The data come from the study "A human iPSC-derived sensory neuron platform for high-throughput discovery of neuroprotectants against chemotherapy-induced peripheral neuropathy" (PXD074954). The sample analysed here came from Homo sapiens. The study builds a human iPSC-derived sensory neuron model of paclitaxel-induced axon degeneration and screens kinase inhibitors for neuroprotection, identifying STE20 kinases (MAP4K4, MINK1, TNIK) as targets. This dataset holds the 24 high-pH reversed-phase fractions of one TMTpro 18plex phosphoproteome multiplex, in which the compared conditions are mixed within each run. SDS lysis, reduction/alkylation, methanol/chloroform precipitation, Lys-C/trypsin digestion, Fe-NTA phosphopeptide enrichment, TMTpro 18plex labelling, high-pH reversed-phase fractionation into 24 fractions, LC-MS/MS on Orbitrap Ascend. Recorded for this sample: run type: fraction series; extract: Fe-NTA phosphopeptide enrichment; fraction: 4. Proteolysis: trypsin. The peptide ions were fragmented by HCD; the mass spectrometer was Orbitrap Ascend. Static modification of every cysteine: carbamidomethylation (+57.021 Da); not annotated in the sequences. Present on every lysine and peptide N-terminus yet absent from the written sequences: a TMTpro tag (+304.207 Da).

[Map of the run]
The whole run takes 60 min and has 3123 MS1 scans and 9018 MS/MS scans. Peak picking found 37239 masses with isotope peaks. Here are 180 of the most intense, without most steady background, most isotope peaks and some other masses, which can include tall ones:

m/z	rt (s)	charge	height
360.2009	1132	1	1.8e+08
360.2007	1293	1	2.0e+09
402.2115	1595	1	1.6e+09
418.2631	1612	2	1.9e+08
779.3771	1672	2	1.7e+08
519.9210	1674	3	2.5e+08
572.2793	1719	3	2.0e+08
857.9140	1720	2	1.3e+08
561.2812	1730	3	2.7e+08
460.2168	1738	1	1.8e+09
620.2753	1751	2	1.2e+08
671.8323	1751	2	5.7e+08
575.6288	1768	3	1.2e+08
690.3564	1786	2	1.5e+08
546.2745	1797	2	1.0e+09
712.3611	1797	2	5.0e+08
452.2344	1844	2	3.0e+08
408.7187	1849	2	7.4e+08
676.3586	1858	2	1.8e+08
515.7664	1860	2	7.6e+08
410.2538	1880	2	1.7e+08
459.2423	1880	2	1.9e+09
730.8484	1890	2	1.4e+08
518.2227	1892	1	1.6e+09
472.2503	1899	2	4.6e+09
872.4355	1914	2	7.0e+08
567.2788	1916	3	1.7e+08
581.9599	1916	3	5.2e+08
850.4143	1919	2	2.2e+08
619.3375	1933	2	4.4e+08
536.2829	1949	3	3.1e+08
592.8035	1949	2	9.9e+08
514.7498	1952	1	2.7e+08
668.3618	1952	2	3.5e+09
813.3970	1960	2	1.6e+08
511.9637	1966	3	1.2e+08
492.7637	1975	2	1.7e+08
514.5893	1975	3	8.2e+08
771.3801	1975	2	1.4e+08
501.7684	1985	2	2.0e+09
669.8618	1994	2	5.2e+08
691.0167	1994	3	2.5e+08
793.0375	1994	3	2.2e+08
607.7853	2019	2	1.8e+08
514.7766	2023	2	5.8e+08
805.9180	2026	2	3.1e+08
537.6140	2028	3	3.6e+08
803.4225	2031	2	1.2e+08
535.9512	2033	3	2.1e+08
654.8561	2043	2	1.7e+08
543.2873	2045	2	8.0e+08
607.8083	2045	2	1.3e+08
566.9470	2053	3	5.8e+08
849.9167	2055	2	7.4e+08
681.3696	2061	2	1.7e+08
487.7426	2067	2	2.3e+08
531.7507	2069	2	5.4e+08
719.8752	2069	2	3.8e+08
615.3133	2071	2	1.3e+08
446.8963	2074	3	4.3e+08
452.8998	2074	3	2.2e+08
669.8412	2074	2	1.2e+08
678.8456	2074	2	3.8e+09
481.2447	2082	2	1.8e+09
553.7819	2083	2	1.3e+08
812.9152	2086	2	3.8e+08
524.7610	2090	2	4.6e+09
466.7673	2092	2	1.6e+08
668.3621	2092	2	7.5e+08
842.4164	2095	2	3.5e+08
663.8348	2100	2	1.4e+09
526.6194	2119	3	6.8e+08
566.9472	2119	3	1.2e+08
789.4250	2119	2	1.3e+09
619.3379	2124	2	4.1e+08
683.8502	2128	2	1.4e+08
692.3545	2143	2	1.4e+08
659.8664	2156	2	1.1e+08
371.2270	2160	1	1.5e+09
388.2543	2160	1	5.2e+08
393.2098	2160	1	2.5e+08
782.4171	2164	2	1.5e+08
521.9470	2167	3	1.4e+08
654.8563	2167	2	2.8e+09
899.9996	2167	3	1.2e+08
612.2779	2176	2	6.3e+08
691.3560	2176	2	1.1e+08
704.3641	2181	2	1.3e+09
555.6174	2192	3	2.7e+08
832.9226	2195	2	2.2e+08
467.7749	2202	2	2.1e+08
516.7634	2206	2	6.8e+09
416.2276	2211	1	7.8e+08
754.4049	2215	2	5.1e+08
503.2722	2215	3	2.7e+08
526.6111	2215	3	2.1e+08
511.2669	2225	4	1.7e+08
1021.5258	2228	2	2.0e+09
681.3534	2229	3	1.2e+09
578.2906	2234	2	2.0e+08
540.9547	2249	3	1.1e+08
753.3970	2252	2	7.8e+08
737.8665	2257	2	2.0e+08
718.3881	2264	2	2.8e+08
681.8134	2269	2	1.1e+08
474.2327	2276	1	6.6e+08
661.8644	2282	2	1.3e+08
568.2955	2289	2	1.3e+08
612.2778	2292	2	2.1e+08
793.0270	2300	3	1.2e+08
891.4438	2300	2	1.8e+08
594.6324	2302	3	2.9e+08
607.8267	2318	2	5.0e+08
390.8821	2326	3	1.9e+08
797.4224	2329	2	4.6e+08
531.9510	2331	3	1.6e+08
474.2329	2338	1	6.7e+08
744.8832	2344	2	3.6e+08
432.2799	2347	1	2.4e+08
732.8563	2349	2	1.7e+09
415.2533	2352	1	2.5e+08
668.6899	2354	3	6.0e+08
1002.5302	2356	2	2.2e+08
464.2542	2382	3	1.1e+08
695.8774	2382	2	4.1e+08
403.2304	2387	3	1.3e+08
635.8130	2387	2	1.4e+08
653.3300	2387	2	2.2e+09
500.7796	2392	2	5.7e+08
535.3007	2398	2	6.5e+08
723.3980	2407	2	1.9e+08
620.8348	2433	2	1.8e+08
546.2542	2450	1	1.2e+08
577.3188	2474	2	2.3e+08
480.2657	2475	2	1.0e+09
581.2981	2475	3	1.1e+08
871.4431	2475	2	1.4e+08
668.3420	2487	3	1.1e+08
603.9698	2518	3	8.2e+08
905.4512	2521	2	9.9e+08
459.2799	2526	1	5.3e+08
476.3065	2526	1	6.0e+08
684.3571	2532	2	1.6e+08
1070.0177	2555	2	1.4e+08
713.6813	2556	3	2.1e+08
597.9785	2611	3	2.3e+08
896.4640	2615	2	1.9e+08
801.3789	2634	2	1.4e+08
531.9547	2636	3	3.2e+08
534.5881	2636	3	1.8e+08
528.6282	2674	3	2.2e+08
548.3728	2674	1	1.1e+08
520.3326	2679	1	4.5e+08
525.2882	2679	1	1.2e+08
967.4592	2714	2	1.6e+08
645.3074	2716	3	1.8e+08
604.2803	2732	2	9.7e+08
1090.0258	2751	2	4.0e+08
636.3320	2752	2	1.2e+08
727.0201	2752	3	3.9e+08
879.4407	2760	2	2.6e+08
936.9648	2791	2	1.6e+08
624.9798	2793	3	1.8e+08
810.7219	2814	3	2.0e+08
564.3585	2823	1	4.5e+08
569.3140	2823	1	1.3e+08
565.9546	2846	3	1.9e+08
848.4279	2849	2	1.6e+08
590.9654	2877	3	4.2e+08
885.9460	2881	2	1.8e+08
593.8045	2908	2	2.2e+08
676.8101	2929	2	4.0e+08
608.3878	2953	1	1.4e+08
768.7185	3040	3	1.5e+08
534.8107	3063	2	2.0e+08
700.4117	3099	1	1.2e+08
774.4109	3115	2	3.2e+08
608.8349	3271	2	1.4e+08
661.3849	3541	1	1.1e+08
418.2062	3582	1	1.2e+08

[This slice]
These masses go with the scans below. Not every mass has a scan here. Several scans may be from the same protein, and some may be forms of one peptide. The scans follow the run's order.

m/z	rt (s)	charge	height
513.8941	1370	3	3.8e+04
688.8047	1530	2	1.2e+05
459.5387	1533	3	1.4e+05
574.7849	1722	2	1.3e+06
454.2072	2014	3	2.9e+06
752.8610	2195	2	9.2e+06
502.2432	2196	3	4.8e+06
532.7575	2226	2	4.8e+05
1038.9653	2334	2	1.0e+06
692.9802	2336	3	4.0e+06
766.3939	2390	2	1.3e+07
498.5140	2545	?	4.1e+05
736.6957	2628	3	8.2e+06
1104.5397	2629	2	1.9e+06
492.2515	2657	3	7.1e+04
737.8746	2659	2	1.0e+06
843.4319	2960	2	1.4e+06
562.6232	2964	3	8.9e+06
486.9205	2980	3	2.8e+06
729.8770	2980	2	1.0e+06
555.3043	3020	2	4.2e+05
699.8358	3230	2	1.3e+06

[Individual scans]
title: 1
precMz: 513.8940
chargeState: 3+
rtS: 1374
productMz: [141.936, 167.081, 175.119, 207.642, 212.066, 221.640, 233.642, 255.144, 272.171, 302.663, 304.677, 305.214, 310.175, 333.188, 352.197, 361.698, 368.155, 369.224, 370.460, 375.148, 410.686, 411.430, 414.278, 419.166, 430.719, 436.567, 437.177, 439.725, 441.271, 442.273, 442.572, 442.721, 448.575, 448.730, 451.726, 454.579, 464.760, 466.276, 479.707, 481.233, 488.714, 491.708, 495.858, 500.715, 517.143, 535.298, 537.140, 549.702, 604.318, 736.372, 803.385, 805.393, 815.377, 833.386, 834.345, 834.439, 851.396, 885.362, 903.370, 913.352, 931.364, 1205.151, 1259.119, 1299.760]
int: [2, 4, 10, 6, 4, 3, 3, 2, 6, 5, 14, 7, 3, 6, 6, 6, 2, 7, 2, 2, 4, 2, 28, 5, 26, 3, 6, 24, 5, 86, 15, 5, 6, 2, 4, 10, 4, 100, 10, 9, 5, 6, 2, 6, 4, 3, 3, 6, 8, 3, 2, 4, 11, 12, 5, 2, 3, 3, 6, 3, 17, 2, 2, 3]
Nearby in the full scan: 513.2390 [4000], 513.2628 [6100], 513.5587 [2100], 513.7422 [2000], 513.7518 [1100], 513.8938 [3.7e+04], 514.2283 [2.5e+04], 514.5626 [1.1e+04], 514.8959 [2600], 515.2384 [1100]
Proposed peptide: HPS[+79.9663]GGSS[+79.9663]PPPR, 0.90; else HPS[+79.9663]GGS[+79.9663]SPPPR, 0.05
The site of the modification is ambiguous.
Ion assignments (best match): 175.12 = y1; 221.64 = b1 2+; 233.64 = y4 2+; 255.14 = y2-NH3; 272.17 = y2; 304.68 = b3-H3PO4 2+; 305.21 = cleaved tag; 333.19 = b4-H3PO4 2+; 352.20 = y3-NH3; 361.70 = b5-H3PO4 2+; 369.22 = y3; 410.69 = b5 2+; 414.28 = a1; 442.27 = b1; 466.28 = y4; 481.23 = precursor-H3PO4 3+; 488.71 = b7-H3PO4 2+; 500.72 = y10-H3PO4 2+; 535.30 = y5-H3PO4; 549.70 = y10 2+; 736.37 = y8-H3PO4; 834.35 = y8; 903.37 = y9-H3PO4

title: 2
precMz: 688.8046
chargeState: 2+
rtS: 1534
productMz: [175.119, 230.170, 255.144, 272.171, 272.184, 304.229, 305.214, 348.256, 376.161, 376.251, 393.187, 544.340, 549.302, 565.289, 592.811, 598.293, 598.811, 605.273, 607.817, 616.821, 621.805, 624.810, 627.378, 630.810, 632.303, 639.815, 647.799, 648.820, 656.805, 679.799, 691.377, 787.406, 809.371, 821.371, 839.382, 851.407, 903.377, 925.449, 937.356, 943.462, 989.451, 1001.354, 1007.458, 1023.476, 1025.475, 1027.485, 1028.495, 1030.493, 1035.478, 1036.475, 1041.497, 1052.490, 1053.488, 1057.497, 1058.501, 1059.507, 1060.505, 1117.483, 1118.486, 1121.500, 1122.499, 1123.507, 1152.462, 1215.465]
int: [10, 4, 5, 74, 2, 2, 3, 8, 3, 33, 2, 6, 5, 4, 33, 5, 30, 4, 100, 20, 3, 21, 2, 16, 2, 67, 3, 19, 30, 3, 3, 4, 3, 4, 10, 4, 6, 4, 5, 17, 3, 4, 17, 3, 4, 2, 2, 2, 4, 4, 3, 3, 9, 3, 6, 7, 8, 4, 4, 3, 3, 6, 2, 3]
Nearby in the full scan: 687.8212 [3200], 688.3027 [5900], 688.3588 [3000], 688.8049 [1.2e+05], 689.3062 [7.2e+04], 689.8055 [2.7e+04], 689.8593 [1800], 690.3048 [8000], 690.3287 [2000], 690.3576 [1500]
Proposed peptide: APAM[+15.9949]CSS[+79.9663]PR, 0.95
Ion assignments: 175.12 = y1; 255.14 = y2-NH3; 272.17 = y2; 305.21 = cleaved tag; 348.26 = a1; 376.25 = b1; 544.34 = b3; 627.38 = b4-CH4SO; 639.82 = precursor-H3PO4 2+; 656.81 = precursor-CH4SO 2+; 679.80 = precursor-H2O 2+; 691.38 = b4; 787.41 = b5-CH4SO; 851.41 = b5; 903.38 = y8-H3PO4; 937.36 = y8-CH4SO; 1001.35 = y8; 1007.46 = b7-H3PO4

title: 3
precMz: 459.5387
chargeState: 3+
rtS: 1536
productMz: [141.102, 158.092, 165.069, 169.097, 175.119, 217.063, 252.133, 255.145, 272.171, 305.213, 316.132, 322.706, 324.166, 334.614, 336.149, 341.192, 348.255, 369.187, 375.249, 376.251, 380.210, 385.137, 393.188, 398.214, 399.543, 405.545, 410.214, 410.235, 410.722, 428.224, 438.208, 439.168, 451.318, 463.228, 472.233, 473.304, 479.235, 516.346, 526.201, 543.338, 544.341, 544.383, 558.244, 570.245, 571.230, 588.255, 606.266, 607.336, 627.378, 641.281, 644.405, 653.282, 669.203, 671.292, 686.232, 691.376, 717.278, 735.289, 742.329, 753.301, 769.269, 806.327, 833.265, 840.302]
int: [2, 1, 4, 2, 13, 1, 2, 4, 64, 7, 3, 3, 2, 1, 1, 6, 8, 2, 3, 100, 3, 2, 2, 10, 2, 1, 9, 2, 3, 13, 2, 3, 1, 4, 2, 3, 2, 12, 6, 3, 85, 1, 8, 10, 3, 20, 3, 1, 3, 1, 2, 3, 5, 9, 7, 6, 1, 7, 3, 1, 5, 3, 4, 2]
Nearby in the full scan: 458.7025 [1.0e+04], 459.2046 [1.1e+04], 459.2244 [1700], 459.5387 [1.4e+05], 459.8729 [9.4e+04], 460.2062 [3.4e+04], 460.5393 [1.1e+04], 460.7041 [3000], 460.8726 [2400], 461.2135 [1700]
The same neutral mass as scan 2, in a different charge state and at about the same time. Shared peaks include that scan's b1, b3, b4, y1 and y2.
Proposed peptide: APAM[+15.9949]CSS[+79.9663]PR, 0.99
Ion assignments: 141.10 = PA-CO internal; 158.09 = y1-NH3; 169.10 = PA internal; 175.12 = y1; 255.15 = y2-NH3; 272.17 = y2; 305.21 = cleaved tag; 316.13 = PAM[+15.9949] internal; 334.61 = y5-H2O 2+; 341.19 = y3-H3PO4; 348.26 = a1; 376.25 = b1; 428.22 = y4-H3PO4; 438.21 = precursor-CH4SO 3+; 439.17 = y3; 473.30 = b2; 516.35 = a3; 526.20 = y4; 544.34 = b3; 588.26 = y5-H3PO4; 627.38 = b4-CH4SO; 669.20 = y5-NH3; 686.23 = y5; 691.38 = b4; 735.29 = y6-H3PO4; 769.27 = y6-CH4SO; 806.33 = y7-H3PO4; 833.27 = y6; 840.30 = y7-CH4SO

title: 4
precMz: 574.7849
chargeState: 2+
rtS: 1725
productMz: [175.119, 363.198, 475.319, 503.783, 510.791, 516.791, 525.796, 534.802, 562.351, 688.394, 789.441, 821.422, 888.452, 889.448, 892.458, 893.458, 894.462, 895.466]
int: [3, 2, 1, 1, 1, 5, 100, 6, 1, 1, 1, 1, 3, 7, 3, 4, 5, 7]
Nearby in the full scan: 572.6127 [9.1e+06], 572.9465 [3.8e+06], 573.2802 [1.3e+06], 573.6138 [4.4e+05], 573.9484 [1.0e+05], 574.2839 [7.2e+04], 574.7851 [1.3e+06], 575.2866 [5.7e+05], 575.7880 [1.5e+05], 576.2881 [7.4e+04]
Proposed peptide: GLSGS[+79.9663]TSR, 0.90
Ion assignments: 175.12 = y1; 363.20 = y3; 475.32 = b2; 525.80 = precursor-H3PO4 2+; 562.35 = b3; 688.39 = b5-H3PO4; 789.44 = b6-H3PO4

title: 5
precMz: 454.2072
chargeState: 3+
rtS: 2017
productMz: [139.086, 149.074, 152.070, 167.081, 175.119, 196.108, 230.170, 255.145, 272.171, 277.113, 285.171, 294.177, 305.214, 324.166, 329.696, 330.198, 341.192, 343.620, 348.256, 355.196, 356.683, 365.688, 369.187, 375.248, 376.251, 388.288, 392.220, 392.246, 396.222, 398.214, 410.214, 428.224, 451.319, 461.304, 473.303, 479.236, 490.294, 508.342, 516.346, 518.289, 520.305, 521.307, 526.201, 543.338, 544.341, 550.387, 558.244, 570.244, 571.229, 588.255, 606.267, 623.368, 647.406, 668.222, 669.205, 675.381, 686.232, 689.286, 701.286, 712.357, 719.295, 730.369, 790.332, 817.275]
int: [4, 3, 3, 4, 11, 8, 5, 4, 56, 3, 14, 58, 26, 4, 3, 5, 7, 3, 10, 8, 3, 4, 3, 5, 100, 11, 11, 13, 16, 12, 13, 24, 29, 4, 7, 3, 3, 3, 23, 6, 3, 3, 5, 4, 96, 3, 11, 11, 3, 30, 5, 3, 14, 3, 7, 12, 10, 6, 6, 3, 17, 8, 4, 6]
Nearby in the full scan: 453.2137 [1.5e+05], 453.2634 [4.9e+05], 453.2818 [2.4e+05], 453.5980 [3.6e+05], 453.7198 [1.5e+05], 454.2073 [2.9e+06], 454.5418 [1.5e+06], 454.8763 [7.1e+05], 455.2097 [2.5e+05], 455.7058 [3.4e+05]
Against scan 3, the neutral mass is about 15.99 Da lighter. Shared peaks include scan 3's b1, b2, b3, y1, y2, y4 and y5. Moved by the same mass: scan 3's b4 to 675.38, y6 to 817.28.
Proposed peptide: APAMCSS[+79.9663]PR, 0.98
Ion assignments: 175.12 = y1; 255.15 = y2-NH3; 272.17 = y2; 305.21 = cleaved tag; 341.19 = y3-H3PO4; 343.62 = y5 2+; 348.26 = a1; 376.25 = b1; 428.22 = y4-H3PO4; 473.30 = b2; 516.35 = a3; 526.20 = y4; 544.34 = b3; 588.26 = y5-H3PO4; 668.22 = y5-H2O; 669.21 = y5-NH3; 675.38 = b4; 686.23 = y5; 719.30 = y6-H3PO4; 790.33 = y7-H3PO4; 817.28 = y6

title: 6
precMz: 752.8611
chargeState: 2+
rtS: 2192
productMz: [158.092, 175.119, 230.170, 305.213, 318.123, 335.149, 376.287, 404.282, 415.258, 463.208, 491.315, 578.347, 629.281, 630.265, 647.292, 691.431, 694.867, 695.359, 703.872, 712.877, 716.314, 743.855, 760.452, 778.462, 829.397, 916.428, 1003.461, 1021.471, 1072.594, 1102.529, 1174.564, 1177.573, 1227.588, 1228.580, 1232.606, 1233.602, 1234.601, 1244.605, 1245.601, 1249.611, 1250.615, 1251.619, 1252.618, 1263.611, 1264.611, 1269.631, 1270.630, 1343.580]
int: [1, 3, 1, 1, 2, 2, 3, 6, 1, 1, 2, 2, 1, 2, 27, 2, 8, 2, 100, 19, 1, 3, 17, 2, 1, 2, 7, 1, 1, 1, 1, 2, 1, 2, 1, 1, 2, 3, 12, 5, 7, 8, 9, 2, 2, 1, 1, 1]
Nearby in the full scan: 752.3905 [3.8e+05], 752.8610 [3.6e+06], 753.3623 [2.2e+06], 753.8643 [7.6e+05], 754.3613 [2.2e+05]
Proposed peptide: VSSLS[+79.9663]PSQCR, 0.98
Ion assignments: 158.09 = y1-NH3; 175.12 = y1; 305.21 = cleaved tag; 318.12 = y2-NH3; 335.15 = y2; 376.29 = a1; 404.28 = b1; 463.21 = y3; 491.32 = b2; 578.35 = b3; 629.28 = y5-H2O; 630.27 = y5-NH3; 647.29 = y5; 691.43 = b4; 703.87 = precursor-H3PO4 2+; 716.31 = y6-H3PO4; 743.86 = precursor-H2O 2+; 760.45 = b5-H3PO4; 829.40 = y7-H3PO4; 916.43 = y8-H3PO4; 1003.46 = y9-H3PO4; 1072.59 = b8-H3PO4

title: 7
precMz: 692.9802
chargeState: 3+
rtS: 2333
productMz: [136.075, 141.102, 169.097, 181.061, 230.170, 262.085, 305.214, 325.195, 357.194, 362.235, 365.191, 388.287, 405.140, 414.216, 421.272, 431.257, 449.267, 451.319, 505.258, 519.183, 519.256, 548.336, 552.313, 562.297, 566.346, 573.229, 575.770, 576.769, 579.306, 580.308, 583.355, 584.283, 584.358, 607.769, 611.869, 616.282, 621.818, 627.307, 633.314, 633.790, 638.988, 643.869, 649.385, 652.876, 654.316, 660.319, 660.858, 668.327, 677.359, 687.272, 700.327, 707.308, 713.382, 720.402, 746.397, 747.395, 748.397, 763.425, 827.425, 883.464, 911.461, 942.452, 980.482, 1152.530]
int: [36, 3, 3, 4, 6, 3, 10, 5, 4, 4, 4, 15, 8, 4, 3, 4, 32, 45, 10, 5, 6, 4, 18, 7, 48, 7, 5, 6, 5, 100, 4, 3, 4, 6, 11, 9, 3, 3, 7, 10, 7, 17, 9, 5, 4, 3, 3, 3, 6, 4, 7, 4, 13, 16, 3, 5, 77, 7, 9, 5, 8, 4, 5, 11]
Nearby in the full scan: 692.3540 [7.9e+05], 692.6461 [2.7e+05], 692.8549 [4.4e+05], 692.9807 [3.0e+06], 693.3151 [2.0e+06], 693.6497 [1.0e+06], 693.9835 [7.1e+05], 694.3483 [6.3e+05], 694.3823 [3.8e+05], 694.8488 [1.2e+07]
Proposed peptide: GSMPAYS[+79.9663]GN[+0.9840]NM[+15.9949]DK, 0.90
Ion assignments: 136.08 = imm Y; 141.10 = PA-CO internal; 169.10 = PA internal; 262.09 = NM[+15.9949] internal; 305.21 = cleaved tag; 325.20 = y3-CH4SO 2+; 357.19 = y3 2+; 362.24 = b1; 414.22 = y4 2+; 421.27 = a2; 431.26 = b2-H2O; 449.27 = b2; 451.32 = y1; 548.34 = y2-H2O; 552.31 = a3; 562.30 = b3-H2O; 566.35 = y2; 580.31 = b3; 616.28 = y8-H3PO4 2+; 649.39 = y3-CH4SO; 660.32 = precursor-H3PO4 3+; 677.36 = b4; 700.33 = y10-H3PO4 2+; 713.38 = y3; 720.40 = a5; 748.40 = b5; 763.43 = y4-CH4SO; 827.43 = y4; 883.46 = a6; 911.46 = b6; 942.45 = y5; 980.48 = b7-H3PO4; 1152.53 = b9-H3PO4

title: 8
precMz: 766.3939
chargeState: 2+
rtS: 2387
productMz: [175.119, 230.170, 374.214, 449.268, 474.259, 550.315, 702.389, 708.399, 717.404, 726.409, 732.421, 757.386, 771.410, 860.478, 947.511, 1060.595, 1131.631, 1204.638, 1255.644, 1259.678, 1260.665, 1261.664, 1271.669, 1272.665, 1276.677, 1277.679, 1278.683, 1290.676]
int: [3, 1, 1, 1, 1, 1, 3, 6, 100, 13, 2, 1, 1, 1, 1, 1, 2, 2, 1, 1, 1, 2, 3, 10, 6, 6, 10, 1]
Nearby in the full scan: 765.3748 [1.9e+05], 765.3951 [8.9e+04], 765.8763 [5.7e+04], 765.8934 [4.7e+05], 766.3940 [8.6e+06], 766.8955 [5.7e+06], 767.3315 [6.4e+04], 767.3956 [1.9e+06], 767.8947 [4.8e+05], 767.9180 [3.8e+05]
Proposed peptide: GSTIS[+79.9663]QSLAQR, 0.98
Ion assignments: 175.12 = y1; 374.21 = y3; 449.27 = b2; 550.32 = b3; 702.39 = y6; 717.40 = precursor-H3PO4 2+; 732.42 = b5-H3PO4; 757.39 = precursor-H2O 2+; 771.41 = y7-H3PO4; 860.48 = b6-H3PO4; 947.51 = b7-H3PO4; 1060.60 = b8-H3PO4; 1131.63 = b9-H3PO4

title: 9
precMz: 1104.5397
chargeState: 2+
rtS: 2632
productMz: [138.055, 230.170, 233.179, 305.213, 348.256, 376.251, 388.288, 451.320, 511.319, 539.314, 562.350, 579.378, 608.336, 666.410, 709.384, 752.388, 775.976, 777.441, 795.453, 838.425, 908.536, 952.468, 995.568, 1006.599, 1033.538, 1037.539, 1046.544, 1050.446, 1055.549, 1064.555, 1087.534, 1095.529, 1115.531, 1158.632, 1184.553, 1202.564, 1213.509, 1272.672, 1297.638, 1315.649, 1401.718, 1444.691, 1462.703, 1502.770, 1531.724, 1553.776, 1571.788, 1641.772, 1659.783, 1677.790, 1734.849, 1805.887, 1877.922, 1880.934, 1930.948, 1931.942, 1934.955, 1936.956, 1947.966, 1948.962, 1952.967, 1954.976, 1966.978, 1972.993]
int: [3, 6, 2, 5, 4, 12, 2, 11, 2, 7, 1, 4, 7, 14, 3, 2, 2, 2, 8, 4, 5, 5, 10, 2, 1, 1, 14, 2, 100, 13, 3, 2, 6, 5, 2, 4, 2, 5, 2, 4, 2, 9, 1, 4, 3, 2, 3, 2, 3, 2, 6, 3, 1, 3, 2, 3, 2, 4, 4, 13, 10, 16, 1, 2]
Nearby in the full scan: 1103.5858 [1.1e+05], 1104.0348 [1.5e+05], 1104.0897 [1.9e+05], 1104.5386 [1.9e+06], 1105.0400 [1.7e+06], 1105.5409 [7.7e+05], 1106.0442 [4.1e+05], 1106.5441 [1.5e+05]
Proposed peptide: AYS[+79.9663]TENYSLESQK, 0.98
Ion assignments: 305.21 = cleaved tag; 348.26 = a1; 376.25 = b1; 451.32 = y1; 511.32 = a2; 539.31 = b2; 562.35 = y2-NH3; 579.38 = y2; 608.34 = b3-H3PO4; 666.41 = y3; 709.38 = b4-H3PO4; 777.44 = y4-H2O; 795.45 = y4; 838.43 = b5-H3PO4; 908.54 = y5; 952.47 = b6-H3PO4; 995.57 = y6; 1050.45 = b6; 1055.55 = precursor-H3PO4 2+; 1095.53 = precursor-H2O 2+; 1115.53 = b7-H3PO4; 1158.63 = y7; 1202.56 = b8-H3PO4; 1213.51 = b7; 1272.67 = y8; 1315.65 = b9-H3PO4; 1401.72 = y9; 1444.69 = b10-H3PO4; 1502.77 = y10; 1531.72 = b11-H3PO4; 1571.79 = y11-H3PO4; 1659.78 = b12-H3PO4; 1734.85 = y12-H3PO4

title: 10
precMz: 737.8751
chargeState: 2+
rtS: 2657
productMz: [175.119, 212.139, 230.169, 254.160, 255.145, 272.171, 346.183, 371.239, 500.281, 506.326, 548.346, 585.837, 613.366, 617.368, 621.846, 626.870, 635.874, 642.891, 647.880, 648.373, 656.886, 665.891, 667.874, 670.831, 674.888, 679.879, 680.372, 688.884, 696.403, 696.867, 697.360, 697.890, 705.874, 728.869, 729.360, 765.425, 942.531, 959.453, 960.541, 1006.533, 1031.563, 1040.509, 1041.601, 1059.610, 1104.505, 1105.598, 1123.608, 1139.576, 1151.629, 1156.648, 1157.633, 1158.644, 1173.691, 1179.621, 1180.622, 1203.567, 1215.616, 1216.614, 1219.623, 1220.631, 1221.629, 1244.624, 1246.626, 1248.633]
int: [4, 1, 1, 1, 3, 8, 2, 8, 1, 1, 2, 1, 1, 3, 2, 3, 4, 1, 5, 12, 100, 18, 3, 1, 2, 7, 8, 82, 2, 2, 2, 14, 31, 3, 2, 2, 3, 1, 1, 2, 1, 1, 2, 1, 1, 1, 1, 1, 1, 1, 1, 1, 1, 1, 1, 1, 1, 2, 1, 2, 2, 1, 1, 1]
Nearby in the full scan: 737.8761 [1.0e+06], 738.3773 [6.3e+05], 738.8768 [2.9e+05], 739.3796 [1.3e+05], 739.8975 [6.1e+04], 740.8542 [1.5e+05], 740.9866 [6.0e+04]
Proposed peptide: SRS[+79.9663]M[+15.9949]LEVPR, 0.90; else S[+79.9663]RSM[+15.9949]LEVPR, 0.10
The site of the modification is ambiguous.
Ion assignments (best match): 175.12 = y1; 254.16 = y2-H2O; 255.15 = y2-NH3; 272.17 = y2; 371.24 = y3; 500.28 = y4; 548.35 = b2; 613.37 = y5; 617.37 = b3-H3PO4; 688.88 = precursor-H3PO4 2+; 696.40 = y6-CH4SO; 705.87 = precursor-CH4SO 2+; 728.87 = precursor-H2O 2+; 729.36 = precursor-NH3 2+; 1006.53 = b6-H3PO4; 1040.51 = b6-CH4SO; 1104.51 = b6; 1105.60 = b7-H3PO4; 1139.58 = b7-CH4SO; 1203.57 = b7

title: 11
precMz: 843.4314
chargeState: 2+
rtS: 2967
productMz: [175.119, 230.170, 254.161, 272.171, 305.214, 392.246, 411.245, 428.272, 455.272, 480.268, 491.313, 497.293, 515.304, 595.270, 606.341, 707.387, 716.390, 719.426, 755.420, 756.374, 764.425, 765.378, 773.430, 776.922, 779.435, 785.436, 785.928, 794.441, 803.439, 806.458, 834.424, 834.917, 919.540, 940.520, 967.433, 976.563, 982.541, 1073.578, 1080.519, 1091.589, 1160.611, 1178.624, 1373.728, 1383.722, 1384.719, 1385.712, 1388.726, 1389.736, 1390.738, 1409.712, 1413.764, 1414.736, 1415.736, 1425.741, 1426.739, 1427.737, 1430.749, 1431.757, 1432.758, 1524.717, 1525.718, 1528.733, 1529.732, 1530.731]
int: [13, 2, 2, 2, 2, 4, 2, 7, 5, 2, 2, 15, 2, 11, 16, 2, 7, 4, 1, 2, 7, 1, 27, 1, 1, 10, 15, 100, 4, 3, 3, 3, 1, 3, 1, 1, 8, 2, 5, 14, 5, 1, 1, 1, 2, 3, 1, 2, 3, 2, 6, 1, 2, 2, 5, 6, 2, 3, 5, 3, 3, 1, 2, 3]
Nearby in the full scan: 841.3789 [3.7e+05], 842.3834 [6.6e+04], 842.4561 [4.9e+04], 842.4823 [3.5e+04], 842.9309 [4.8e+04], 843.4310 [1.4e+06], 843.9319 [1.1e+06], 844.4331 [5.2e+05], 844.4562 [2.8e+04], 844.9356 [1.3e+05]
Proposed peptide: SVDISLGDS[+79.9663]PRR, 0.99
Ion assignments: 175.12 = y1; 254.16 = PR internal; 305.21 = cleaved tag; 392.25 = b1; 411.25 = y3-NH3; 428.27 = y3; 491.31 = b2; 497.29 = y4-H3PO4; 595.27 = y4; 606.34 = b3; 707.39 = b11-H3PO4 2+; 719.43 = b4; 756.37 = b11 2+; 794.44 = precursor-H3PO4 2+; 806.46 = b5; 834.42 = precursor-H2O 2+; 834.92 = precursor-NH3 2+; 919.54 = b6; 967.43 = y8; 976.56 = b7; 982.54 = y9-H3PO4; 1073.58 = b8-H2O; 1080.52 = y9; 1091.59 = b8; 1160.61 = b9-H3PO4; 1413.76 = b11-H3PO4

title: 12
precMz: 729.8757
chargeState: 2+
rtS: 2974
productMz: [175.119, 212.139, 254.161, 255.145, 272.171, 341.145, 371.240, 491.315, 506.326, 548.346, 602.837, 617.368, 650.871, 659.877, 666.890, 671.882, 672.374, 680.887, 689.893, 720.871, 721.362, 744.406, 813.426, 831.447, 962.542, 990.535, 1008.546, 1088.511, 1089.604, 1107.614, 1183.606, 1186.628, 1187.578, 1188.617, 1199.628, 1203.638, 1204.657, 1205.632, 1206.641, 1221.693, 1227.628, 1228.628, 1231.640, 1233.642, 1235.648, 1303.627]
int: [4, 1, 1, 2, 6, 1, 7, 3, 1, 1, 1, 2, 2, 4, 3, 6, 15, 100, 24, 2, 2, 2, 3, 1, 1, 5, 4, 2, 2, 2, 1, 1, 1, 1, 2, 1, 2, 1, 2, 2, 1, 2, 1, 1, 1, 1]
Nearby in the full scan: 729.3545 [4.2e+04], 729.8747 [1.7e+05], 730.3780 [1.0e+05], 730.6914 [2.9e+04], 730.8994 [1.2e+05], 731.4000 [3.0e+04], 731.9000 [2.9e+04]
Against scan 10, this peptide measures about 16.00 Da lighter. Shared peaks include scan 10's b2, y1, y2 and y3. Moved by the same mass: scan 10's b6 to 1088.51, b7 to 1187.58.
Proposed peptide: SRS[+79.9663]MLEVPR, 0.90; else S[+79.9663]RSMLEVPR, 0.05
The site of the modification is ambiguous.
Ion assignments (best match): 175.12 = y1; 254.16 = y2-H2O; 255.15 = y2-NH3; 272.17 = y2; 371.24 = y3; 548.35 = b2; 617.37 = b3-H3PO4; 680.89 = precursor-H3PO4 2+; 720.87 = precursor-H2O 2+; 721.36 = precursor-NH3 2+; 744.41 = y6; 813.43 = y7-H3PO4; 990.54 = b6-H3PO4; 1088.51 = b6; 1089.60 = b7-H3PO4; 1187.58 = b7

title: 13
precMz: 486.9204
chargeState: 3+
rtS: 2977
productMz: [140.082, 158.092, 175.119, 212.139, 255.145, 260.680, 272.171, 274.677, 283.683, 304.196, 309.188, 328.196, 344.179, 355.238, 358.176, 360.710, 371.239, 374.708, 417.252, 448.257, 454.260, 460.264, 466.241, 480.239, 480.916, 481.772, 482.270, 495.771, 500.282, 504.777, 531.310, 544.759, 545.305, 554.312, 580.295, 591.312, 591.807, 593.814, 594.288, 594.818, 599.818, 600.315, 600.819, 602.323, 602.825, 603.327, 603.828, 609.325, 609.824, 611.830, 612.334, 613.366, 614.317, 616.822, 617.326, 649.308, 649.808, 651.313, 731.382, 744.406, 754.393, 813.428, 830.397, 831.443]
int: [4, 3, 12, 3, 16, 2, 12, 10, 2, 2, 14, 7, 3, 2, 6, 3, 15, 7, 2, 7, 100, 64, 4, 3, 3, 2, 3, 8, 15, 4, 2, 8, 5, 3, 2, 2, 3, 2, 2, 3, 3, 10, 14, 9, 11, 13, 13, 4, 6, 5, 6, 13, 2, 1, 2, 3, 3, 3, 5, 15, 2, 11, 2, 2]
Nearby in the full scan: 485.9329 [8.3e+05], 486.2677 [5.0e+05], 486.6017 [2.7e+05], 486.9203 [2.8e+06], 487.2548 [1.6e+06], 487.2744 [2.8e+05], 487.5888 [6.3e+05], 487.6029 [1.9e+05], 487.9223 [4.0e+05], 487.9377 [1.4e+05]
The same neutral mass as scan 12, at another charge and at about the same time. The peaks in common include that scan's y1, y2, y3 and y6.
Proposed peptide: SRS[+79.9663]MLEVPR, 0.95
Ion assignments: 158.09 = y1-NH3; 175.12 = y1; 255.15 = y2-NH3; 272.17 = y2; 274.68 = b2 2+; 309.19 = b3-H3PO4 2+; 358.18 = b3 2+; 371.24 = y3; 374.71 = b4-H3PO4 2+; 454.26 = precursor-H3PO4 3+; 480.24 = b5 2+; 480.92 = precursor-H2O 3+; 482.27 = y4-H2O; 495.77 = b6-H3PO4 2+; 500.28 = y4; 544.76 = b6 2+; 545.31 = b7-H3PO4 2+; 594.29 = b7 2+; 613.37 = y5; 744.41 = y6; 813.43 = y7-H3PO4

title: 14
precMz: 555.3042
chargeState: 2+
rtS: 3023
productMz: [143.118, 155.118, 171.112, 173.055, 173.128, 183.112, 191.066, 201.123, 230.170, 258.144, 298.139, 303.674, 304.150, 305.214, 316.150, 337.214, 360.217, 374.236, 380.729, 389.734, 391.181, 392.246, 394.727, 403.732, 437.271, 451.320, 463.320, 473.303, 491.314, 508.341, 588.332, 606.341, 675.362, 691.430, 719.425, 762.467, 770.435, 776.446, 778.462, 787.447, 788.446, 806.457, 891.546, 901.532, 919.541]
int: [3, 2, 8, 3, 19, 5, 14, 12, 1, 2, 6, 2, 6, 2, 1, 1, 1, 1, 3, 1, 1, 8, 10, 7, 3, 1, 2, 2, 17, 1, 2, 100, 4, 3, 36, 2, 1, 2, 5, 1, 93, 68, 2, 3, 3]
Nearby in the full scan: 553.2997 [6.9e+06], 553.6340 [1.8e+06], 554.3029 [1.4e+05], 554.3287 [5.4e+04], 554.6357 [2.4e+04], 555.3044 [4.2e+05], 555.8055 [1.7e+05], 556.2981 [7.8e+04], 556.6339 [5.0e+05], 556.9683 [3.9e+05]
Against scan 11, this peptide measures about 576.25 Da lighter. The peaks in common include scan 11's b1, b2, b3, b4, b5 and b6. Shifted by that mass: scan 11's y8 to 391.18 (y4 here).
Proposed peptide: SVDISLGD, 0.99
Ion assignments: 143.12 = LG-CO internal; 171.11 = LG internal; 173.06 = y2-H2O; 173.13 = IS-CO internal; 183.11 = IS-H2O internal; 191.07 = y2; 201.12 = IS internal; 258.14 = SLG internal; 298.14 = DIS-H2O internal; 304.15 = y3; 305.21 = cleaved tag; 316.15 = DIS internal; 391.18 = y4; 392.25 = b1; 463.32 = a2; 473.30 = b2-H2O; 491.31 = b2; 588.33 = b3-H2O; 606.34 = b3; 691.43 = a4; 719.43 = b4; 778.46 = a5; 788.45 = b5-H2O; 806.46 = b5; 891.55 = a6; 901.53 = b6-H2O; 919.54 = b6

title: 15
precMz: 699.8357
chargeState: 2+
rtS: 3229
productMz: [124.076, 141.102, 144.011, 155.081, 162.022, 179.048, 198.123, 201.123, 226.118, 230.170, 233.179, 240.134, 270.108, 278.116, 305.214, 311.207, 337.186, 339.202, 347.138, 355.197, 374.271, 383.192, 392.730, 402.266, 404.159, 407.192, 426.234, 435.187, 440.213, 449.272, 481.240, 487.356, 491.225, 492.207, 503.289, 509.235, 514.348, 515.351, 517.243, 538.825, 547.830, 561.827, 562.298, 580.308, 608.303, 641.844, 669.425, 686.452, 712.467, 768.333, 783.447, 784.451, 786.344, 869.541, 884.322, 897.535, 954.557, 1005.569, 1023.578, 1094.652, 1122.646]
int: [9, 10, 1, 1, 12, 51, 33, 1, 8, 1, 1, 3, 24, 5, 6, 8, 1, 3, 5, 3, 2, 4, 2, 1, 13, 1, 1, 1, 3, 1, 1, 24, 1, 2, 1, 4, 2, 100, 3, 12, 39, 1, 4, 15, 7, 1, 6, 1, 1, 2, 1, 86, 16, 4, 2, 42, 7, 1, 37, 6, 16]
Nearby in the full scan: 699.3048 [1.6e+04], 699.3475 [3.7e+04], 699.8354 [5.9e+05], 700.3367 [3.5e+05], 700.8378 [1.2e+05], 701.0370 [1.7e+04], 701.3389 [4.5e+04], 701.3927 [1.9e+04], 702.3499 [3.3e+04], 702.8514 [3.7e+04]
Proposed peptide: PLPGDLGS[+79.9663]VC, 0.99
Ion assignments: 155.08 = PG internal; 179.05 = y1; 270.11 = PGD internal; 278.12 = y2; 305.21 = cleaved tag; 347.14 = y3-H3PO4; 374.27 = a1; 383.19 = LPGD internal; 402.27 = b1; 404.16 = y4-H3PO4; 440.21 = PGDLG internal; 487.36 = a2; 515.35 = b2; 517.24 = y5-H3PO4; 669.43 = b4; 784.45 = b5; 786.34 = y8-H3PO4; 869.54 = a6; 884.32 = y8; 897.54 = b6; 954.56 = b7; 1023.58 = b8-H3PO4; 1122.65 = b9-H3PO4

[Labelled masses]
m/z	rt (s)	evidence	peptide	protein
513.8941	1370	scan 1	HPS[+79.9663]GGSS[+79.9663]PPPR (site uncertain)	PLEKHA7
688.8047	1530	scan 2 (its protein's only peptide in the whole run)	APAM[+15.9949]CSS[+79.9663]PR	PLPPR2 (rests on one peptide)
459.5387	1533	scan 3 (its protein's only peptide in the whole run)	APAM[+15.9949]CSS[+79.9663]PR	PLPPR2 (rests on one peptide)
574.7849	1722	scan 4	GLSGS[+79.9663]TSR	PLEKHA7
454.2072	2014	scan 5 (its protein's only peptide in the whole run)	APAMCSS[+79.9663]PR	PLPPR2 (rests on one peptide)
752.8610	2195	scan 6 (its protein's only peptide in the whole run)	VSSLS[+79.9663]PSQCR	THSD1 (rests on one peptide)
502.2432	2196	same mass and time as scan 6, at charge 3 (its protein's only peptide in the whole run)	VSSLS[+79.9663]PSQCR	THSD1 (rests on one peptide)
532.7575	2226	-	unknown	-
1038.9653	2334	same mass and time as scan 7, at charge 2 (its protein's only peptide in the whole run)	GSMPAYS[+79.9663]GN[+0.9840]NM[+15.9949]DK	CYBRD1 (rests on one peptide)
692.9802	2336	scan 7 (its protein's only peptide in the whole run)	GSMPAYS[+79.9663]GN[+0.9840]NM[+15.9949]DK	CYBRD1 (rests on one peptide)
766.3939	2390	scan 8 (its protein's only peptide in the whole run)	GSTIS[+79.9663]QSLAQR	PLXNB3 (rests on one peptide)
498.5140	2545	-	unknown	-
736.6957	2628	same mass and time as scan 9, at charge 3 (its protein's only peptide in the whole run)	AYS[+79.9663]TENYSLESQK	FGD6 (rests on one peptide)
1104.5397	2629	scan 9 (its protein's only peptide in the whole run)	AYS[+79.9663]TENYSLESQK	FGD6 (rests on one peptide)
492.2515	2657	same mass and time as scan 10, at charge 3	SRS[+79.9663]M[+15.9949]LEVPR (site uncertain)	PLEKHA7
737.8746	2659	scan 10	SRS[+79.9663]M[+15.9949]LEVPR (site uncertain)	PLEKHA7
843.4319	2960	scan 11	SVDISLGDS[+79.9663]PRR	PLEKHA7
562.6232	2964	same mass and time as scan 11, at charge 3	SVDISLGDS[+79.9663]PRR	PLEKHA7
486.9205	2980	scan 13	SRS[+79.9663]MLEVPR	PLEKHA7
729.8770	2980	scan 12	SRS[+79.9663]MLEVPR (site uncertain)	PLEKHA7
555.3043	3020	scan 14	SVDISLGD	PLEKHA7
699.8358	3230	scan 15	PLPGDLGS[+79.9663]VC	PLEKHA7

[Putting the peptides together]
- Scans 1, 4, 10, 11, 12, 13, 14 and 15: 6 peptides of Pleckstrin homology domain-containing family A member 7 (PLEKHA7, Q6IQ23). These scans cover residues 479-489, 554-562, 604-615, 1018-1025 and 1112-1121 of its 1121 residues.